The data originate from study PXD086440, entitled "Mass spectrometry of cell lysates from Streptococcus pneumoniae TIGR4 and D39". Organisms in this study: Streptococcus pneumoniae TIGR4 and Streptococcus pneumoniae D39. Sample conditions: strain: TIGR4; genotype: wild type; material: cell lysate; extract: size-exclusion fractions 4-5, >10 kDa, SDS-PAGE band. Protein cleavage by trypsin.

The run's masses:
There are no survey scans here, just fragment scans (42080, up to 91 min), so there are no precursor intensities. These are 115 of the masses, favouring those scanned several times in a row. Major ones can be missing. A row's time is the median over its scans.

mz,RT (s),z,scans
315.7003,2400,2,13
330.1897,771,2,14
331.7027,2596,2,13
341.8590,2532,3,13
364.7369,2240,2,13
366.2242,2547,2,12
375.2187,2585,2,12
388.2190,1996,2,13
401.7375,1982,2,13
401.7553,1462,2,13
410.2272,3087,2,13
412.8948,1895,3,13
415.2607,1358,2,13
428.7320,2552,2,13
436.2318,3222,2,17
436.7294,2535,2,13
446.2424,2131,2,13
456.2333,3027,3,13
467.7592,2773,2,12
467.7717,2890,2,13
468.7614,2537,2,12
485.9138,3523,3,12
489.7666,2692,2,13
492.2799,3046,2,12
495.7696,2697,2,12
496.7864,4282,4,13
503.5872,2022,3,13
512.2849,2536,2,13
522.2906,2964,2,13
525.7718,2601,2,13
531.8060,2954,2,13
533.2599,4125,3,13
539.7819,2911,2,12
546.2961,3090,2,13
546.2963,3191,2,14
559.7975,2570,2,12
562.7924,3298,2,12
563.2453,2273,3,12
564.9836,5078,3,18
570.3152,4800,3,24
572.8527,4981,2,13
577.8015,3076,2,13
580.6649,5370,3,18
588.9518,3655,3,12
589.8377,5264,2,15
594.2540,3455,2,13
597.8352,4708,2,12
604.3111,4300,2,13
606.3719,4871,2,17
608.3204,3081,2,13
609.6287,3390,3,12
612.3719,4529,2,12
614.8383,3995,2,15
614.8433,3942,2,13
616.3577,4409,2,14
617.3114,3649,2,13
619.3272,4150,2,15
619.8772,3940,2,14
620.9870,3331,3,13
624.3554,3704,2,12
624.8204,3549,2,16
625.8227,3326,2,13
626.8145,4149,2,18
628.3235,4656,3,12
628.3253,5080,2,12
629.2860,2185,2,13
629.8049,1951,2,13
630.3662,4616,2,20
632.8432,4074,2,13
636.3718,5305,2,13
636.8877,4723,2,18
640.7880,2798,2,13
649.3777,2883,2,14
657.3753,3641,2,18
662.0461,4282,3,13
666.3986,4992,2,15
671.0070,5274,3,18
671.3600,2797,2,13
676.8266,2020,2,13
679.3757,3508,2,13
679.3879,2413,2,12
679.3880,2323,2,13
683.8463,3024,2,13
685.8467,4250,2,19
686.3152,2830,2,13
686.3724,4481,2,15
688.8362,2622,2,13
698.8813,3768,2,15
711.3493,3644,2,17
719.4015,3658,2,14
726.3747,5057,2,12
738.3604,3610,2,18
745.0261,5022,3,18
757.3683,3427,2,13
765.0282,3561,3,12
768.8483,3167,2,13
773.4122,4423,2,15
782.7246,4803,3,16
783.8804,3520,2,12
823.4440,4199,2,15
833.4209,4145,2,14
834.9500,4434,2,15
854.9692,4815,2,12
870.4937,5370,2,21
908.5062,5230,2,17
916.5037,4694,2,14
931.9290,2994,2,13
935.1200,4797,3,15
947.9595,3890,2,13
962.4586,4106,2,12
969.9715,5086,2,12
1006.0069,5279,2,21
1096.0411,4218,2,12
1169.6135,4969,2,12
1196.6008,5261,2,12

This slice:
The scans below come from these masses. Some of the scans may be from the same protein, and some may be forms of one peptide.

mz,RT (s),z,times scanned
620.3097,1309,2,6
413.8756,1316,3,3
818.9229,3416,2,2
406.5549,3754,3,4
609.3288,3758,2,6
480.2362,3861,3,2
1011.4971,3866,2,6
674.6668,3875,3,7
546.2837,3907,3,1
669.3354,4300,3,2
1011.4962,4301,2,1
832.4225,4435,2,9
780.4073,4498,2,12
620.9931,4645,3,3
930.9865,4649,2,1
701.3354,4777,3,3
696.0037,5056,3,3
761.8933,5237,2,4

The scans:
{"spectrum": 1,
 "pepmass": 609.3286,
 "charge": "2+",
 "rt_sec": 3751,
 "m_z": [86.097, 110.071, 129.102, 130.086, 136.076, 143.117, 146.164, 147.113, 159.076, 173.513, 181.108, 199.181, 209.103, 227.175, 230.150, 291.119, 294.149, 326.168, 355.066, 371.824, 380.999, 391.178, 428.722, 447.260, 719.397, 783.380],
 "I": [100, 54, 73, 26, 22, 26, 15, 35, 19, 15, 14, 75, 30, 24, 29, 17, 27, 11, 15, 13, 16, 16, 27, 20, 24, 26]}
Peak assignments: y1 +K 147.113 | y2 +M(+15.99) 294.149 | y6 783.380 | b2 +LI 227.175 | y1-H2O 129.102 | y1-NH3 130.086 | y2-CH4SO 230.150 | a2 199.181 | internal-AH-CO 181.108 | internal-AH 209.103 | internal-GWF 391.178 | imm(L/I) 86.097 | imm(H) 110.071
Best match: LIAHGWFVM(+15.99)K, 90%
From: Methionine--tRNA ligase (metG, P67580)

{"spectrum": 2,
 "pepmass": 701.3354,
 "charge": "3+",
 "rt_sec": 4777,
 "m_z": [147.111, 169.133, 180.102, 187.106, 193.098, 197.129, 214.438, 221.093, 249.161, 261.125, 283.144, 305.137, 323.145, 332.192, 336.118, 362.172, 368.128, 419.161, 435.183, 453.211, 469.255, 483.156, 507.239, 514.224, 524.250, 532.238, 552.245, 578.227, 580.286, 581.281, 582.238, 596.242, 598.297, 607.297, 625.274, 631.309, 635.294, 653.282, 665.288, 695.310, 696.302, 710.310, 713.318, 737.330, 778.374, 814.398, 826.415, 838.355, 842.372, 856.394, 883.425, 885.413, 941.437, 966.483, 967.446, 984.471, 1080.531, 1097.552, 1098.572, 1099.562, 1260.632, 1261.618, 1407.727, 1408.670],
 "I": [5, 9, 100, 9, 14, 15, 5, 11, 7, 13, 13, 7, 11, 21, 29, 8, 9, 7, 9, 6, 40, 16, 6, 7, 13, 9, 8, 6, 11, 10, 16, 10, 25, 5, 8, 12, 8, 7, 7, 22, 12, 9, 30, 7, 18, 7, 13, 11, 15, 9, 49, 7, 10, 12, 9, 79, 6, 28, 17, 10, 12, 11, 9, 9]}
Peak assignments: y1 +K 147.111 | y3 +GQ 332.192 | y4 +H 469.255 | y5 +E 598.297 | y6 +D 713.318 | y7 +L 826.415 | y8 +G 883.425 | y9 +T 984.471 | y10 +L 1097.552 | y11 +Y 1260.632 | b2 +LM(+15.99) 261.125 | b5 +GYD 596.242 | b6 +V 695.310 | b7 +F 842.372 | y5-H2O 580.286 | y6-NH3 696.302 | y9-NH3 967.446 | y10-NH3 1080.531 | b2-CH4SO 197.129 | b5-CH4SO 532.238 | b5-H2O 578.227 | b6-CH4SO 631.309 | b7-CH4SO 778.374 | b8-CH4SO 941.437 | internal-GY-CO 193.098 | internal-GY 221.093 | internal-HGQ 323.145 | internal-GYD 336.118 | internal-DVF 362.172 | internal-M(+15.99)GY 368.128 | internal-GYDV 435.183 | internal-M(+15.99)GYD 483.156
Best match: LM(+15.99)GYDVFYLTGLDEHGQK, 99%
From: Methionine--tRNA ligase (metG, P67580)

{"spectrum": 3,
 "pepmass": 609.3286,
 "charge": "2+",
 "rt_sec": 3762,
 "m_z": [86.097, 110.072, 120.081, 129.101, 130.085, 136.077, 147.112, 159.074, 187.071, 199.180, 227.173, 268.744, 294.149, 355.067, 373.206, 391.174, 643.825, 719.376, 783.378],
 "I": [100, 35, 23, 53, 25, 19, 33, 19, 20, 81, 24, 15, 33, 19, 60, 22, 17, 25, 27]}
The same precursor as scan 1 and at about the same time. Shared peaks include scan 1's b2, y1, y2 and y6.
Peak assignments: y1 +K 147.112 | y2 +M(+15.99) 294.149 | y6 783.378 | b2 +LI 227.173 | y1-H2O 129.101 | y1-NH3 130.085 | a2 199.180 | internal-GWF 391.174 | imm(L/I) 86.097 | imm(H) 110.072 | imm(F) 120.081
Best match: LIAHGWFVM(+15.99)K, 90%
From: Methionine--tRNA ligase (metG, P67580)

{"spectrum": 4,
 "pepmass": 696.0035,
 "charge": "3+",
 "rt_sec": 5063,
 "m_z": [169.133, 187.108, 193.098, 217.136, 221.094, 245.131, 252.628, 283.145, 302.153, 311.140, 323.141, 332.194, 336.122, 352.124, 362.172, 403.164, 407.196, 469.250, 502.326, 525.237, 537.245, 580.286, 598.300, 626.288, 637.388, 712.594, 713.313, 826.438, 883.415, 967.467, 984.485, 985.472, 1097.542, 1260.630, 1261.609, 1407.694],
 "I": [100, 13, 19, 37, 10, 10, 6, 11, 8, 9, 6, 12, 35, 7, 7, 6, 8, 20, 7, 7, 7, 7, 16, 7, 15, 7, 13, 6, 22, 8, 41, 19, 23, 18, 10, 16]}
Relative to scan 2, the neutral mass is about 16.00 Da lighter. Recurring here: scan 2's y3, y4, y5, y6, y8, y9, y10 and y11. Moved by the same mass: scan 2's b2 to 245.131.
Peak assignments: y3 +GQK 332.194 | y4 +H 469.250 | y5 +E 598.300 | y6 +D 713.313 | y8 +GL 883.415 | y9 +T 984.485 | y10 +L 1097.542 | y11 +Y 1260.630 | y12 +F 1407.694 | b2 +LM 245.131 | b3 +G 302.153 | y5-H2O 580.286 | y9-NH3 967.467 | a2 217.136 | internal-GY-CO 193.098 | internal-GY 221.094 | internal-FY-CO 283.145 | internal-FY 311.140 | internal-GYD 336.122 | internal-DVF 362.172 | internal-YDVF 525.237
Best match: LMGYDVFYLTGLDEHGQK, 99%
From: Methionine--tRNA ligase (metG, P67580)

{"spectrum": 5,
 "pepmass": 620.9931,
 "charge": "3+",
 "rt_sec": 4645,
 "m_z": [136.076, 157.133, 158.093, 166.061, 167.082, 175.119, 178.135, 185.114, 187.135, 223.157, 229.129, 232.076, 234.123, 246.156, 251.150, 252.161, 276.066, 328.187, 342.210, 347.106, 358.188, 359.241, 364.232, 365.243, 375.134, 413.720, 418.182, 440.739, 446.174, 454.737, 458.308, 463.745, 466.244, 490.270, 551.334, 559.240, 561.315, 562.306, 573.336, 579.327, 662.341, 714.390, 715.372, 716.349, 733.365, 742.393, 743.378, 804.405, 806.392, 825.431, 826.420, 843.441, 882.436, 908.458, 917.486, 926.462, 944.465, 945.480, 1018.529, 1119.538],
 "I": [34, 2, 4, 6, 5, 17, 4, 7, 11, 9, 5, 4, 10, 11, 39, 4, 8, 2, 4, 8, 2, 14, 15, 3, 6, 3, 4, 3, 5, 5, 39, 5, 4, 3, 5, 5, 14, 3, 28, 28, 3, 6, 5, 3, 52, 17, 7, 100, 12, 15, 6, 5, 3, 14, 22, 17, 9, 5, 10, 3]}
Peak assignments: y1 +R 175.119 | y2 +A 246.156 | y3 +L 359.241 | y4 +V 458.308 | y5 +D 573.336 | y6 +C(+57.02) 733.365 | y7 +A 804.405 | y8 +I 917.486 | y9 +T 1018.529 | b2 +LH 251.150 | b3 +I 364.232 | b6 +GSA 579.327 | b7 +Y 742.393 | b8 +T 843.441 | y1-NH3 158.093 | y2-NH3 229.129 | y3-NH3 342.210 | b6-H2O 561.315 | b8-H2O 825.431 | b9-H2O 926.462 | b9-H2O++ 463.745 | a2 223.157 | a6 551.334 | a7 714.390 | internal-AC(+57.02) 232.076 | internal-C(+57.02)D 276.066 | internal-DVL 328.187 | internal-C(+57.02)DV 375.134 | internal-AC(+57.02)DV 446.174 | imm(Y) 136.076
Best match: LHIGSAYTTIAC(+57.02)DVLAR, 99%
From: Methionine--tRNA ligase (metG, P67580)

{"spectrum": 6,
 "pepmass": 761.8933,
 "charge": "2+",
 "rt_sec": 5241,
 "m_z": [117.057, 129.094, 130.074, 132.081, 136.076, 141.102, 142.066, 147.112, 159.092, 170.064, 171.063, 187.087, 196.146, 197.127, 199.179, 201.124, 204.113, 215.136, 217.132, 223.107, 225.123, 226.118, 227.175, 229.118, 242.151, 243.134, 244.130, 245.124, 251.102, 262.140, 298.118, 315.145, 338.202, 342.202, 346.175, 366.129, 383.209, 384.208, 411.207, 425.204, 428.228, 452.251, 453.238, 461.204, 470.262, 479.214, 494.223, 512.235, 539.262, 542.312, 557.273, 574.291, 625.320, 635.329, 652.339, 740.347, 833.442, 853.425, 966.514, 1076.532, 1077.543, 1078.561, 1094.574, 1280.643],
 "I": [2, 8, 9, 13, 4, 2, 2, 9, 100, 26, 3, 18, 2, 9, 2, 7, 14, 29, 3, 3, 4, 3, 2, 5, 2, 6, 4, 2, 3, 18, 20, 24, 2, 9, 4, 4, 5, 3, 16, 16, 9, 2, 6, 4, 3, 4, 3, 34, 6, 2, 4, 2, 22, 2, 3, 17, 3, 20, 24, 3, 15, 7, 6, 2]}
Peak assignments: y1 +K 147.112 | y2 +D 262.140 | y3 +Y 425.204 | y4 +S 512.235 | y5 +I 625.320 | y6 +D 740.347 | y7 +L 853.425 | y8 +L 966.514 | y9 +Q 1094.574 | y10 +W 1280.643 | b2 +EL 243.134 | b4 +WQ 557.273 | y2-H2O 244.130 | y4-H2O 494.223 | y9-NH3 1077.543 | b2-H2O 225.123 | b3-H2O 411.207 | b4-H2O 539.262 | b5-H2O 652.339 | internal-LL-CO 199.179 | internal-IS 201.124 | internal-SY-CO 223.107 | internal-LL 227.175 | internal-LD 229.118 | internal-QL 242.151 | internal-SY 251.102 | internal-WQ 315.145 | internal-LLD 342.202 | internal-SYD 366.129 | internal-LWQ 428.228 | internal-QLLD 470.262 | internal-DISY 479.214 | imm(Y) 136.076 | imm(W) 159.092
Best match: ELWQLLDISYDK, 99%
From: Methionine--tRNA ligase (metG, P67580)

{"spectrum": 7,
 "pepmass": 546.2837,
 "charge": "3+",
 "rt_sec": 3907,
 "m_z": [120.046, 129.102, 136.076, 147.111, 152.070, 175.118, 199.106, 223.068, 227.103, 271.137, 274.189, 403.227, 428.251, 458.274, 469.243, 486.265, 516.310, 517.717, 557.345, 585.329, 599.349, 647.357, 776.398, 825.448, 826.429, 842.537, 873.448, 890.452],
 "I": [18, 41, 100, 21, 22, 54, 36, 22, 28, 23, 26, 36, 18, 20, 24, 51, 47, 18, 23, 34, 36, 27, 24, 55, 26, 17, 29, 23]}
Peak assignments: y1 +R 175.118 | y3 +VE 403.227 | y4 +L 516.310 | b5 486.265 | b6 +V 585.329 | y5-CH4SO 599.349 | b2-NH3 199.106 | b5-NH3 469.243 | internal-GNV 271.137 | imm(Y) 136.076
Best match: SKGNVVYPEM(+15.99)LVER, 90%
From: Methionine--tRNA ligase (metG, P67580)

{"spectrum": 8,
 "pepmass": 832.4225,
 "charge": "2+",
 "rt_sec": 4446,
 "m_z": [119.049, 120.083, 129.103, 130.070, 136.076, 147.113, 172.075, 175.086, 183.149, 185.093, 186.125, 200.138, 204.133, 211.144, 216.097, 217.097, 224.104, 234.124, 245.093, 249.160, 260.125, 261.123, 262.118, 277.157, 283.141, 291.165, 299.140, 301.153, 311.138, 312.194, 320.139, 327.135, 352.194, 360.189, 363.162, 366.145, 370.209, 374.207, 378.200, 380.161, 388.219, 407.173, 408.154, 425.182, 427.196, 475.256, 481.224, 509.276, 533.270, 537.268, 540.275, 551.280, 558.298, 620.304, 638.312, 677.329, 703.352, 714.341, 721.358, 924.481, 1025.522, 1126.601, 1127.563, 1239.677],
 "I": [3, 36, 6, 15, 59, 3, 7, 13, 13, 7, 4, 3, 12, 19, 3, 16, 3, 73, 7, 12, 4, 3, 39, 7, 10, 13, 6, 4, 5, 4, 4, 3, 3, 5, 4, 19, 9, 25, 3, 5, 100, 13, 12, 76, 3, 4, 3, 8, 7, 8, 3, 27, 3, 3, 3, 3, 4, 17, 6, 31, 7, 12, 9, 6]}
Peak assignments: y1 +K 147.113 | y2 +G 204.133 | y3 +S 291.165 | y4 +P 388.219 | y5 +Y 551.280 | y6 +Y 714.341 | y8 +PI 924.481 | y9 +T 1025.522 | y11 +IT 1239.677 | b2 +NF 262.118 | b3 +Y 425.182 | y1-H2O 129.103 | y2-H2O 186.125 | y4-H2O 370.209 | y5-H2O 533.270 | b2-NH3 245.093 | b3-H2O 407.173 | b3-NH3 408.154 | a2 234.124 | internal-PI-CO 183.149 | internal-PS 185.093 | internal-PI 211.144 | internal-YP 261.123 | internal-YY-CO 299.140 | internal-FY 311.138 | internal-YY 327.135 | internal-YIT-H2O 360.189 | internal-PIY 374.207 | internal-YIT 378.200 | internal-TPIY 475.256 | internal-PIYY 537.268 | internal-PIYYPS 721.358 | imm(F) 120.083 | imm(Y) 136.076
Best match: NFYITTPIYYPSGK, 99%
From: Methionine--tRNA ligase (metG, P67580)

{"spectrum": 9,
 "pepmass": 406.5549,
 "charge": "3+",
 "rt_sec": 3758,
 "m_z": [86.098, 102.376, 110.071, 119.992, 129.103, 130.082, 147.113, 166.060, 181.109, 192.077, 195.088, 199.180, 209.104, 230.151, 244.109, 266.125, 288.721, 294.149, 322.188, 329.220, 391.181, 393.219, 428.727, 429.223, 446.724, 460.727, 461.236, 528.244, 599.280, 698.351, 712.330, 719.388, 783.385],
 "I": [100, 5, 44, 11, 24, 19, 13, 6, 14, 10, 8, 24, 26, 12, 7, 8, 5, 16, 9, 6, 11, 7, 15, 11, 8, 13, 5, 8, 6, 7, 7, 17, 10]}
Same neutral mass as scan 1, at another charge and at about the same time. Recurring here: that scan's y1, y2 and y6.
Peak assignments: y1 +K 147.113 | y2 +M(+15.99) 294.149 | y3 +V 393.219 | y6 +GWF 783.385 | y7++ +H 460.727 | y1-H2O 129.103 | y2-CH4SO 230.151 | y3-CH4SO 329.220 | y6-CH4SO 719.388 | y7-CH4SO++ 428.727 | a2 199.180 | internal-AH-CO 181.109 | internal-HG 195.088 | internal-AH 209.104 | internal-GW 244.109 | internal-AHG 266.125 | internal-IAH 322.188 | imm(L/I) 86.098 | imm(H) 110.071
Best match: LIAHGWFVM(+15.99)K, 99%
From: Methionine--tRNA ligase (metG, P67580)

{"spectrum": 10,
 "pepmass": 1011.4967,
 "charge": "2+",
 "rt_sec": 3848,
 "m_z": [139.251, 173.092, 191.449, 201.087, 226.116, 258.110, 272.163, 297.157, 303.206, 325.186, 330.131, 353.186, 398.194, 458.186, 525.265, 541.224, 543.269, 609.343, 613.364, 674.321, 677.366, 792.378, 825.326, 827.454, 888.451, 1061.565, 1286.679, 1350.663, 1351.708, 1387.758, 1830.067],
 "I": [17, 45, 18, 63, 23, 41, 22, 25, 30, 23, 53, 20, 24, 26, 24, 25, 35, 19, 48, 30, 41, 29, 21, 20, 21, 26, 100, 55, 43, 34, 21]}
Peak assignments: y3 +GVK 303.206 | y7 677.366 | y8 +D 792.378 | y13 1350.663 | b2 +AE 201.087 | b3 +E 330.131 | b5 +AG 458.186 | y7-CH4SO 613.364 | y11-CH4SO 1061.565 | y13-CH4SO 1286.679 | a2 173.092 | internal-EAG 258.110 | internal-GIT 272.163 | internal-PQA 297.157
Best match: AEEAGITPQAYVDGM(+15.99)AVGVK, 90%
From: Methionine--tRNA ligase (metG, P67580)

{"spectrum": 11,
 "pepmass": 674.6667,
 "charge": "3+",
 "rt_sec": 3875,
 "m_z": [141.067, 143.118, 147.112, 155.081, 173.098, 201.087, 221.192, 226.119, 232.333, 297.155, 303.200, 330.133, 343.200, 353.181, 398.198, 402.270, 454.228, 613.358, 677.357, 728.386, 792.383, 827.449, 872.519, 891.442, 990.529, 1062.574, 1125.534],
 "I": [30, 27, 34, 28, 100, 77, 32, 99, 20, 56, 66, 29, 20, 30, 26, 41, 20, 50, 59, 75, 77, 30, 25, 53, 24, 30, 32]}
Same neutral mass as scan 10, at another charge and at about the same time. Shared peaks include that scan's b2, b3, y3, y7 and y8.
Peak assignments: y1 +K 147.112 | y3 +GV 303.200 | y4 +V 402.270 | y7 +GM(+15.99)A 677.357 | y8 +D 792.383 | b2 +AE 201.087 | b3 +E 330.133 | y8-CH4SO 728.386 | internal-PQA 297.155
Best match: AEEAGITPQAYVDGM(+15.99)AVGVK, 90%
From: Methionine--tRNA ligase (metG, P67580)

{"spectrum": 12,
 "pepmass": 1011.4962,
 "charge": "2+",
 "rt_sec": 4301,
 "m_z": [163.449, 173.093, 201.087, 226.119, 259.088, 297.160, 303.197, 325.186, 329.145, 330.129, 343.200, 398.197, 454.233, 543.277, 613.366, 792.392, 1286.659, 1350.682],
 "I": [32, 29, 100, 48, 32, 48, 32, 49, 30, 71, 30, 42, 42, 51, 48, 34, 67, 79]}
The same neutral mass as scan 11, at another charge, but 7 min later. Shared peaks include that scan's b2, b3 and y8.
Peak assignments: y8 792.392 | y13 1350.682 | b2 +AE 201.087 | b3 +E 330.129 | y7-CH4SO 613.366 | a2 173.093 | internal-AGIT 343.200
Best match: AEEAGITPQAYVDGM(+15.99)AVGVK, 90%
From: Methionine--tRNA ligase (metG, P67580)

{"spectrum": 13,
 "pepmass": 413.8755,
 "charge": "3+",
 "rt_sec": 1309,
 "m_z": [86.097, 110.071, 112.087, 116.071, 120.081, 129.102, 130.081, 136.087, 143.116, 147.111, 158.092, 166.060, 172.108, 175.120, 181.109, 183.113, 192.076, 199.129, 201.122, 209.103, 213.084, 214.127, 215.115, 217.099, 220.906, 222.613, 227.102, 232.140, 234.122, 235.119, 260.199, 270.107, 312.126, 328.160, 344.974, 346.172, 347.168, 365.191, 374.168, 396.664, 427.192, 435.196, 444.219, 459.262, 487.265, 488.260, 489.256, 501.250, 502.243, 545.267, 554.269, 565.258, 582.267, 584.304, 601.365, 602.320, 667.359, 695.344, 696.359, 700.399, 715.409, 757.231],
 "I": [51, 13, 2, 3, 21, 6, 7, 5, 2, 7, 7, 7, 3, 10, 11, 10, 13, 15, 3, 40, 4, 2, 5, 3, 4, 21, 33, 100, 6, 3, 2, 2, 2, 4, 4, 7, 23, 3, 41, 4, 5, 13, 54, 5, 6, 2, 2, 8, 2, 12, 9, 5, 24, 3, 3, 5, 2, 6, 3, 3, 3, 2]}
Peak assignments: y1 +R 175.120 | y2 +G 232.140 | y3 +D 347.168 | y4 +P 444.219 | y4++ 222.613 | y5 +T 545.267 | b2 +AH 209.103 | b4 +PE 435.196 | b5 +F 582.267 | b6 +I 695.344 | y1-NH3 158.092 | y2-NH3 215.115 | y4-NH3 427.192 | a2 181.109 | a5 554.269 | a6 667.359 | internal-PE 227.102 | internal-HP 235.119 | internal-PDG 270.107 | internal-PEF 374.168 | internal-FITP 459.262 | imm(L/I) 86.097 | imm(H) 110.071 | imm(R-NH3) 112.087 | imm(F) 120.081
Best match: AHPEFITPDGR, 99%
From: Methionine--tRNA ligase (metG, P67580)

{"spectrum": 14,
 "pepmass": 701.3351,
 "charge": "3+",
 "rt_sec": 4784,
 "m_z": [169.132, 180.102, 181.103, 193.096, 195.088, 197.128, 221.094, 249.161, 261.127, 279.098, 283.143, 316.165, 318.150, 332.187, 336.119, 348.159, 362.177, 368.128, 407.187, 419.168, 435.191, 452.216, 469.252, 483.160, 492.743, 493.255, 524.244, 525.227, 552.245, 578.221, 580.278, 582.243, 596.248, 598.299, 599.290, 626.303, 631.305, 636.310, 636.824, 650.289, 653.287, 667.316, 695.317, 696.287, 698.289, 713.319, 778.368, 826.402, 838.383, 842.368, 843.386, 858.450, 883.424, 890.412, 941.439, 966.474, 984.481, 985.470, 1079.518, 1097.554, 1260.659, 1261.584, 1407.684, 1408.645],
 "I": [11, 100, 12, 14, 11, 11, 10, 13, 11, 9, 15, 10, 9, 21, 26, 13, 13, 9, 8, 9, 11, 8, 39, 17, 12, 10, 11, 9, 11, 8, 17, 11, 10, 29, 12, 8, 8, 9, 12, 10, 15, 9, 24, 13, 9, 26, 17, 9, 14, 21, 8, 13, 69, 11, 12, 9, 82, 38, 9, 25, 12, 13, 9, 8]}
Same precursor as scan 2 and at about the same time. Shared peaks include scan 2's y3, y4, y5, y6, y7, y8, y9 and y10.
Peak assignments: y3 +GQK 332.187 | y4 +H 469.252 | y5 +E 598.299 | y6 +D 713.319 | y7 +L 826.402 | y8 +G 883.424 | y9 +T 984.481 | y9++ 492.743 | y10 +L 1097.554 | y12 +FY 1407.684 | b2 +LM(+15.99) 261.127 | b3 +G 318.150 | b5 +YD 596.248 | b6 +V 695.317 | b7 +F 842.368 | y4-NH3 452.216 | y5-H2O 580.278 | y6-NH3 696.287 | y6-H2O++ 348.159 | y9-H2O 966.474 | b2-CH4SO 197.128 | b5-H2O 578.221 | b6-CH4SO 631.305 | b8-CH4SO 941.439 | a6 667.316 | internal-GY-CO 193.096 | internal-HG 195.088 | internal-GY 221.094 | internal-YD 279.098 | internal-GYD 336.119 | internal-M(+15.99)GY 368.128 | internal-GYDV 435.191
Best match: LM(+15.99)GYDVFYLTGLDEHGQK, 99%
From: Methionine--tRNA ligase (metG, P67580)

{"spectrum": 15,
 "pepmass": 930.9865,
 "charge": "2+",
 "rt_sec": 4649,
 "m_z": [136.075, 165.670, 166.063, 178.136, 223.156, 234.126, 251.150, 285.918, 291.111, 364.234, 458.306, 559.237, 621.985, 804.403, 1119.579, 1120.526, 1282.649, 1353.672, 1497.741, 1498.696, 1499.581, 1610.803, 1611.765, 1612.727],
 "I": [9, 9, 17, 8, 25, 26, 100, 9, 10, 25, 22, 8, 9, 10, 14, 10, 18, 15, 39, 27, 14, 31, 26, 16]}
Same neutral mass as scan 5, in a different charge state and at about the same time. The peaks in common include scan 5's b2, b3, y4 and y7.
Peak assignments: y4 458.306 | y7 +AC(+57.02)D 804.403 | y10 +TTI 1119.579 | y11 +Y 1282.649 | y12 +A 1353.672 | y14 +GS 1497.741 | y15 +I 1610.803 | b2 +LH 251.150 | b3 +I 364.234 | a2 223.156 | imm(Y) 136.075
Best match: LHIGSAYTTIAC(+57.02)DVLAR, 90%
From: Methionine--tRNA ligase (metG, P67580)

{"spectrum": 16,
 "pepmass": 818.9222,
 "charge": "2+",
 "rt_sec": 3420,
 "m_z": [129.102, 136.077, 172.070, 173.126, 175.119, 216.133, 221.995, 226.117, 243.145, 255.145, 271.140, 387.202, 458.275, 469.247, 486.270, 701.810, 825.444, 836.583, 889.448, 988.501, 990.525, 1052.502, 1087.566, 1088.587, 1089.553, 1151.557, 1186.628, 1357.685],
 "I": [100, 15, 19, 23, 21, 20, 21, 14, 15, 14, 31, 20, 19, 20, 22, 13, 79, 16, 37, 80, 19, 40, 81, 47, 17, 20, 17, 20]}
Peak assignments: y1 +R 175.119 | y7 889.448 | y8 +Y 1052.502 | y9 +V 1151.557 | b2 +SK 216.133 | b4 +GN 387.202 | b5 +V 486.270 | y7-CH4SO 825.444 | b3-H2O 255.145 | b5-NH3 469.247 | a5 458.275 | internal-GNV 271.140 | imm(Y) 136.077
Best match: SKGNVVYPEM(+15.99)LVER, 90%
From: Methionine--tRNA ligase (metG, P67580)

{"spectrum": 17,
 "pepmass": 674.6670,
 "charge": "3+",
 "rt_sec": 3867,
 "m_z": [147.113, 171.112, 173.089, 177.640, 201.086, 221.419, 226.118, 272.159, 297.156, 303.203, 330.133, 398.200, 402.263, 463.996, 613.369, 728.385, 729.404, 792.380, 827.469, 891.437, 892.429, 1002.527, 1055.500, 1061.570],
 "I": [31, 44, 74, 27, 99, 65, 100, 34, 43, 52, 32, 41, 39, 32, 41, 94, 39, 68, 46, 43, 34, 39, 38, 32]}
Same neutral mass as scan 10, in a different charge state and at about the same time. Recurring here: that scan's b2, b3, y3 and y8.
Peak assignments: y1 +K 147.113 | y3 +GV 303.203 | y8 792.380 | b2 +AE 201.086 | b3 +E 330.133 | y7-CH4SO 613.369 | y11-CH4SO 1061.570 | a2 173.089 | internal-GIT 272.159 | internal-PQA 297.156
Best match: AEEAGITPQAYVDGM(+15.99)AVGVK, 90%
From: Methionine--tRNA ligase (metG, P67580)

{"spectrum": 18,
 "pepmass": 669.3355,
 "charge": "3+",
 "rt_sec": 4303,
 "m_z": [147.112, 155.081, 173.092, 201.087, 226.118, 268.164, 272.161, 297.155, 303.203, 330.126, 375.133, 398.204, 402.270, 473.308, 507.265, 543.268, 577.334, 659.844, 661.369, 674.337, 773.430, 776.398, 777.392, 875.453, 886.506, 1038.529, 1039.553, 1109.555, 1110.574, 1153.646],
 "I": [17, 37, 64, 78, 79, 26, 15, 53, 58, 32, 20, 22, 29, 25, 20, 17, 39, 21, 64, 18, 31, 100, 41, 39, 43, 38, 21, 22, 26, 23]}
Compared with scan 12, this peptide measures about 15.99 Da lighter. The peaks in common include that scan's b2 and b3. Shifted by that mass: that scan's y8 to 776.398.
Peak assignments: y1 +K 147.112 | y3 +GV 303.203 | y4 +V 402.270 | y5 +A 473.308 | y7 +GM 661.369 | y8 +D 776.398 | y9 +V 875.453 | y10 +Y 1038.529 | y11 +A 1109.555 | b2 +AE 201.087 | b3 +E 330.126 | a2 173.092 | internal-PQ 226.118 | internal-GIT 272.161 | internal-PQA 297.155 | internal-DGMA 375.133 | internal-TPQA 398.204
Best match: AEEAGITPQAYVDGMAVGVK, 99%
From: Methionine--tRNA ligase (metG, P67580)

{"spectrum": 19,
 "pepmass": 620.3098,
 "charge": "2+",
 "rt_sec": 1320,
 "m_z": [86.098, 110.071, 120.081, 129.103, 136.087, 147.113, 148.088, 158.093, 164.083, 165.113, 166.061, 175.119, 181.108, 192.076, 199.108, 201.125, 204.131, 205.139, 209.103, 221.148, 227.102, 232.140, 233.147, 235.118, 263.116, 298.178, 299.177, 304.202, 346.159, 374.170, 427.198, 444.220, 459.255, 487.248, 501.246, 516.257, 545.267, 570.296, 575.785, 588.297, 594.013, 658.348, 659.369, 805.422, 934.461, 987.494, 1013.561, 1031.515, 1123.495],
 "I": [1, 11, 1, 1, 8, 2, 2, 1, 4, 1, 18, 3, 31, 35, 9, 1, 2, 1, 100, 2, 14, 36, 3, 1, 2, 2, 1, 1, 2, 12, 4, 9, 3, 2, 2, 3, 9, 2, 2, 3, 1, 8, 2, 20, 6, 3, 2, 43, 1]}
The same neutral mass as scan 13, in a different charge state and at about the same time. The peaks in common include that scan's b2, y1, y2, y4 and y5.
Peak assignments: y1 +R 175.119 | y2 +G 232.140 | y4 +PD 444.220 | y5 +T 545.267 | y6 +I 658.348 | y7 +F 805.422 | y8 +E 934.461 | y9 +P 1031.515 | y9++ 516.257 | b2 +AH 209.103 | y1-NH3 158.093 | y4-NH3 427.198 | y10-H2O++ 575.785 | a2 181.108 | internal-TP 199.108 | internal-PE 227.102 | internal-HP 235.118 | internal-PEF 374.170 | imm(L/I) 86.098 | imm(H) 110.071 | imm(F) 120.081
Best match: AHPEFITPDGR, 99%
From: Methionine--tRNA ligase (metG, P67580)

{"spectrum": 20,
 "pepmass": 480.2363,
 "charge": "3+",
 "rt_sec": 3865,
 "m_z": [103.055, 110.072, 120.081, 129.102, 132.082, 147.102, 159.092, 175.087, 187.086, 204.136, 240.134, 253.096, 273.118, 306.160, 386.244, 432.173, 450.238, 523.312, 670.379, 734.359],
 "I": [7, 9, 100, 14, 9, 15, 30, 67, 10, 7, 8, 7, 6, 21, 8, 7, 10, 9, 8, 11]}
Peak assignments: y2 +GK 204.136 | y4 +M(+15.99)V 450.238 | y6 +FH 734.359 | y1-H2O 129.102 | a2 306.160 | internal-NGT 273.118 | internal-FHM(+15.99) 432.173 | imm(H) 110.072 | imm(F) 120.081 | imm(W) 159.092
Best match: FWNGTVFHM(+15.99)VGK, 90%
From: Methionine--tRNA ligase (metG, P67580)

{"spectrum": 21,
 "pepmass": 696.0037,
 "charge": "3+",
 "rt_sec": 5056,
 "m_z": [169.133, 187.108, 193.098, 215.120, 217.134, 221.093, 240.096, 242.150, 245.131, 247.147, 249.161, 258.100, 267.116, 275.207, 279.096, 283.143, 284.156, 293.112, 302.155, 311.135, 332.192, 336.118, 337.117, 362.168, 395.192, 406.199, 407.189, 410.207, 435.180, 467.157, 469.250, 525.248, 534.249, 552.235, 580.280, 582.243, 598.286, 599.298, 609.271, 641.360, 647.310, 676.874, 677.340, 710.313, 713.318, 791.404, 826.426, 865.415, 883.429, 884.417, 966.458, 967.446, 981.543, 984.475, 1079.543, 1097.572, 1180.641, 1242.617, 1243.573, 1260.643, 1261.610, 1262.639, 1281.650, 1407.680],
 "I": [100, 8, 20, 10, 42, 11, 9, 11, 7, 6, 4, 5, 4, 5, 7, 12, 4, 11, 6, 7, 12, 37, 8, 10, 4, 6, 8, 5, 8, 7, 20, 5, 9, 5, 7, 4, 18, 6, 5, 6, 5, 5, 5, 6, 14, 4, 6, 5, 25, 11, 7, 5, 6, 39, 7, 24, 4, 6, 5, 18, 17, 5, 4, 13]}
Same precursor as scan 4 and at about the same time. Recurring here: scan 4's y3, y4, y5, y6, y8, y9, y11 and y12.
Peak assignments: y3 +GQK 332.192 | y4 +H 469.250 | y5 +E 598.286 | y6 +D 713.318 | y8 +GL 883.429 | y9 +T 984.475 | y10 +L 1097.572 | y11 +Y 1260.643 | y12 +F 1407.680 | b2 +LM 245.131 | b3 +G 302.155 | y5-H2O 580.280 | y8-H2O 865.415 | y9-H2O 966.458 | y9-NH3 967.446 | y10-H2O 1079.543 | y11-H2O 1242.617 | y11-NH3 1243.573 | y15-NH3++ 884.417 | a2 217.134 | internal-GY-CO 193.098 | internal-GY 221.093 | internal-YD 279.096 | internal-GYD 336.118 | internal-DVF 362.168 | internal-VFY 410.207 | internal-MGYD 467.157
Best match: LMGYDVFYLTGLDEHGQK, 99%
From: Methionine--tRNA ligase (metG, P67580)

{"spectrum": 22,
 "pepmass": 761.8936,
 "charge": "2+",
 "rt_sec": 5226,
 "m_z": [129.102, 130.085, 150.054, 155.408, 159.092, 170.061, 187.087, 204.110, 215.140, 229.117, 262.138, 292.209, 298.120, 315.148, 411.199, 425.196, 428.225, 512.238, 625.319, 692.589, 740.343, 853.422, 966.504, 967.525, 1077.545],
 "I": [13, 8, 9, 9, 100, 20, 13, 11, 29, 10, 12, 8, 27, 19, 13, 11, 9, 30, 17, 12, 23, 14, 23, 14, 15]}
The same precursor as scan 6 and at about the same time. The peaks in common include that scan's y2, y3, y4, y5, y6, y7 and y8.
Peak assignments: y2 +DK 262.138 | y3 +Y 425.196 | y4 +S 512.238 | y5 +I 625.319 | y6 +D 740.343 | y7 +L 853.422 | y8 +L 966.504 | y1-H2O 129.102 | y1-NH3 130.085 | y9-NH3 1077.545 | b3-H2O 411.199 | a2 215.140 | internal-LD 229.117 | internal-LWQ 428.225 | imm(W) 159.092
Best match: ELWQLLDISYDK, 99%
From: Methionine--tRNA ligase (metG, P67580)

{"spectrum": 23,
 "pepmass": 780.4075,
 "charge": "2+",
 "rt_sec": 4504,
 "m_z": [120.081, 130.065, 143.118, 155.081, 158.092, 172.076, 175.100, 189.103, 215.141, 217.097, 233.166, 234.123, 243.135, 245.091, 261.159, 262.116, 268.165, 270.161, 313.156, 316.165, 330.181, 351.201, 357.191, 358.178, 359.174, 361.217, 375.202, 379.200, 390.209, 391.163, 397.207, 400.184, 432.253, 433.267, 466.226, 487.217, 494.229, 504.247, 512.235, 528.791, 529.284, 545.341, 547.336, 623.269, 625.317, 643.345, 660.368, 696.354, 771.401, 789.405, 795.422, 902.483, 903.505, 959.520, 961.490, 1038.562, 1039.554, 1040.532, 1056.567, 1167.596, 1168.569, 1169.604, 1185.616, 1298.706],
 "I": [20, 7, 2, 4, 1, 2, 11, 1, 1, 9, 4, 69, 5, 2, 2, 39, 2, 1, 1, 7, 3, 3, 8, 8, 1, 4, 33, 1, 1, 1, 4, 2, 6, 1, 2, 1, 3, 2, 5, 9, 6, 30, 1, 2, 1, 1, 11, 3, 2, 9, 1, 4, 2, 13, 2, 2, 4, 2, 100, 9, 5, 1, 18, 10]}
Peak assignments: y3 +VSR 361.217 | y4 +A 432.253 | y5 +L 545.341 | y6 +D 660.368 | y7 +E 789.405 | y8 +L 902.483 | y9 +G 959.520 | y10 +P 1056.567 | y10++ 528.791 | y11 +E 1185.616 | y12 +I 1298.706 | b2 +NF 262.116 | b3 +I 375.202 | b4 +E 504.247 | b7 +PGL 771.401 | y1-NH3 158.092 | y6-NH3 643.345 | y10-H2O 1038.562 | y10-NH3 1039.554 | y11-H2O 1167.596 | y11-NH3 1168.569 | b2-NH3 245.091 | b3-H2O 357.191 | b3-NH3 358.178 | b4-NH3 487.217 | a2 234.123 | internal-PG 155.081 | internal-IE-CO 215.141 | internal-FI-CO 233.166 | internal-IE 243.135 | internal-FI 261.159 | internal-PGL 268.165 | internal-IEPG 397.207 | internal-PGLED 512.235 | internal-PGLEDL 625.317 | imm(F) 120.081
Best match: NFIEPGLEDLAVSR, 99%
From: Methionine--tRNA ligase (metG, P67580)

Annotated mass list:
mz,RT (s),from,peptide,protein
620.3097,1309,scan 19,AHPEFITPDGR,metG
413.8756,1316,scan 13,AHPEFITPDGR,metG
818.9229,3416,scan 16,SKGNVVYPEM(+15.99)LVER,metG
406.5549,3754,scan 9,LIAHGWFVM(+15.99)K,metG
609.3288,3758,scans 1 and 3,LIAHGWFVM(+15.99)K,metG
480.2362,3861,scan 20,FWNGTVFHM(+15.99)VGK,metG
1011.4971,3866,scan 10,AEEAGITPQAYVDGM(+15.99)AVGVK,metG
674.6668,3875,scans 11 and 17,AEEAGITPQAYVDGM(+15.99)AVGVK,metG
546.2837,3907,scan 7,SKGNVVYPEM(+15.99)LVER,metG
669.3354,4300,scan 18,AEEAGITPQAYVDGMAVGVK,metG
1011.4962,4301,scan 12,AEEAGITPQAYVDGM(+15.99)AVGVK,metG
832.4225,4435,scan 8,NFYITTPIYYPSGK,metG
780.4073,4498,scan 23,NFIEPGLEDLAVSR,metG
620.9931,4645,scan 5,LHIGSAYTTIAC(+57.02)DVLAR,metG
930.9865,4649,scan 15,LHIGSAYTTIAC(+57.02)DVLAR,metG
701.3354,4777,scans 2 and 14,LM(+15.99)GYDVFYLTGLDEHGQK,metG
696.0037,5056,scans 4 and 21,LMGYDVFYLTGLDEHGQK,metG
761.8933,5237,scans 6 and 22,ELWQLLDISYDK,metG

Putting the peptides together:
- Scans 1, 2, 3, 4, 5, 6, 7, 8, 9, 10, 11, 12, 13, 14, 15, 16, 17, 18, 19, 20, 21, 22 and 23: 10 peptides of Methionine--tRNA ligase (metG, P67580). These scans cover residues 5-35, 39-56, 61-92, 187-197, 204-217, 261-272, 297-306 and 313-326 of its 665 residues.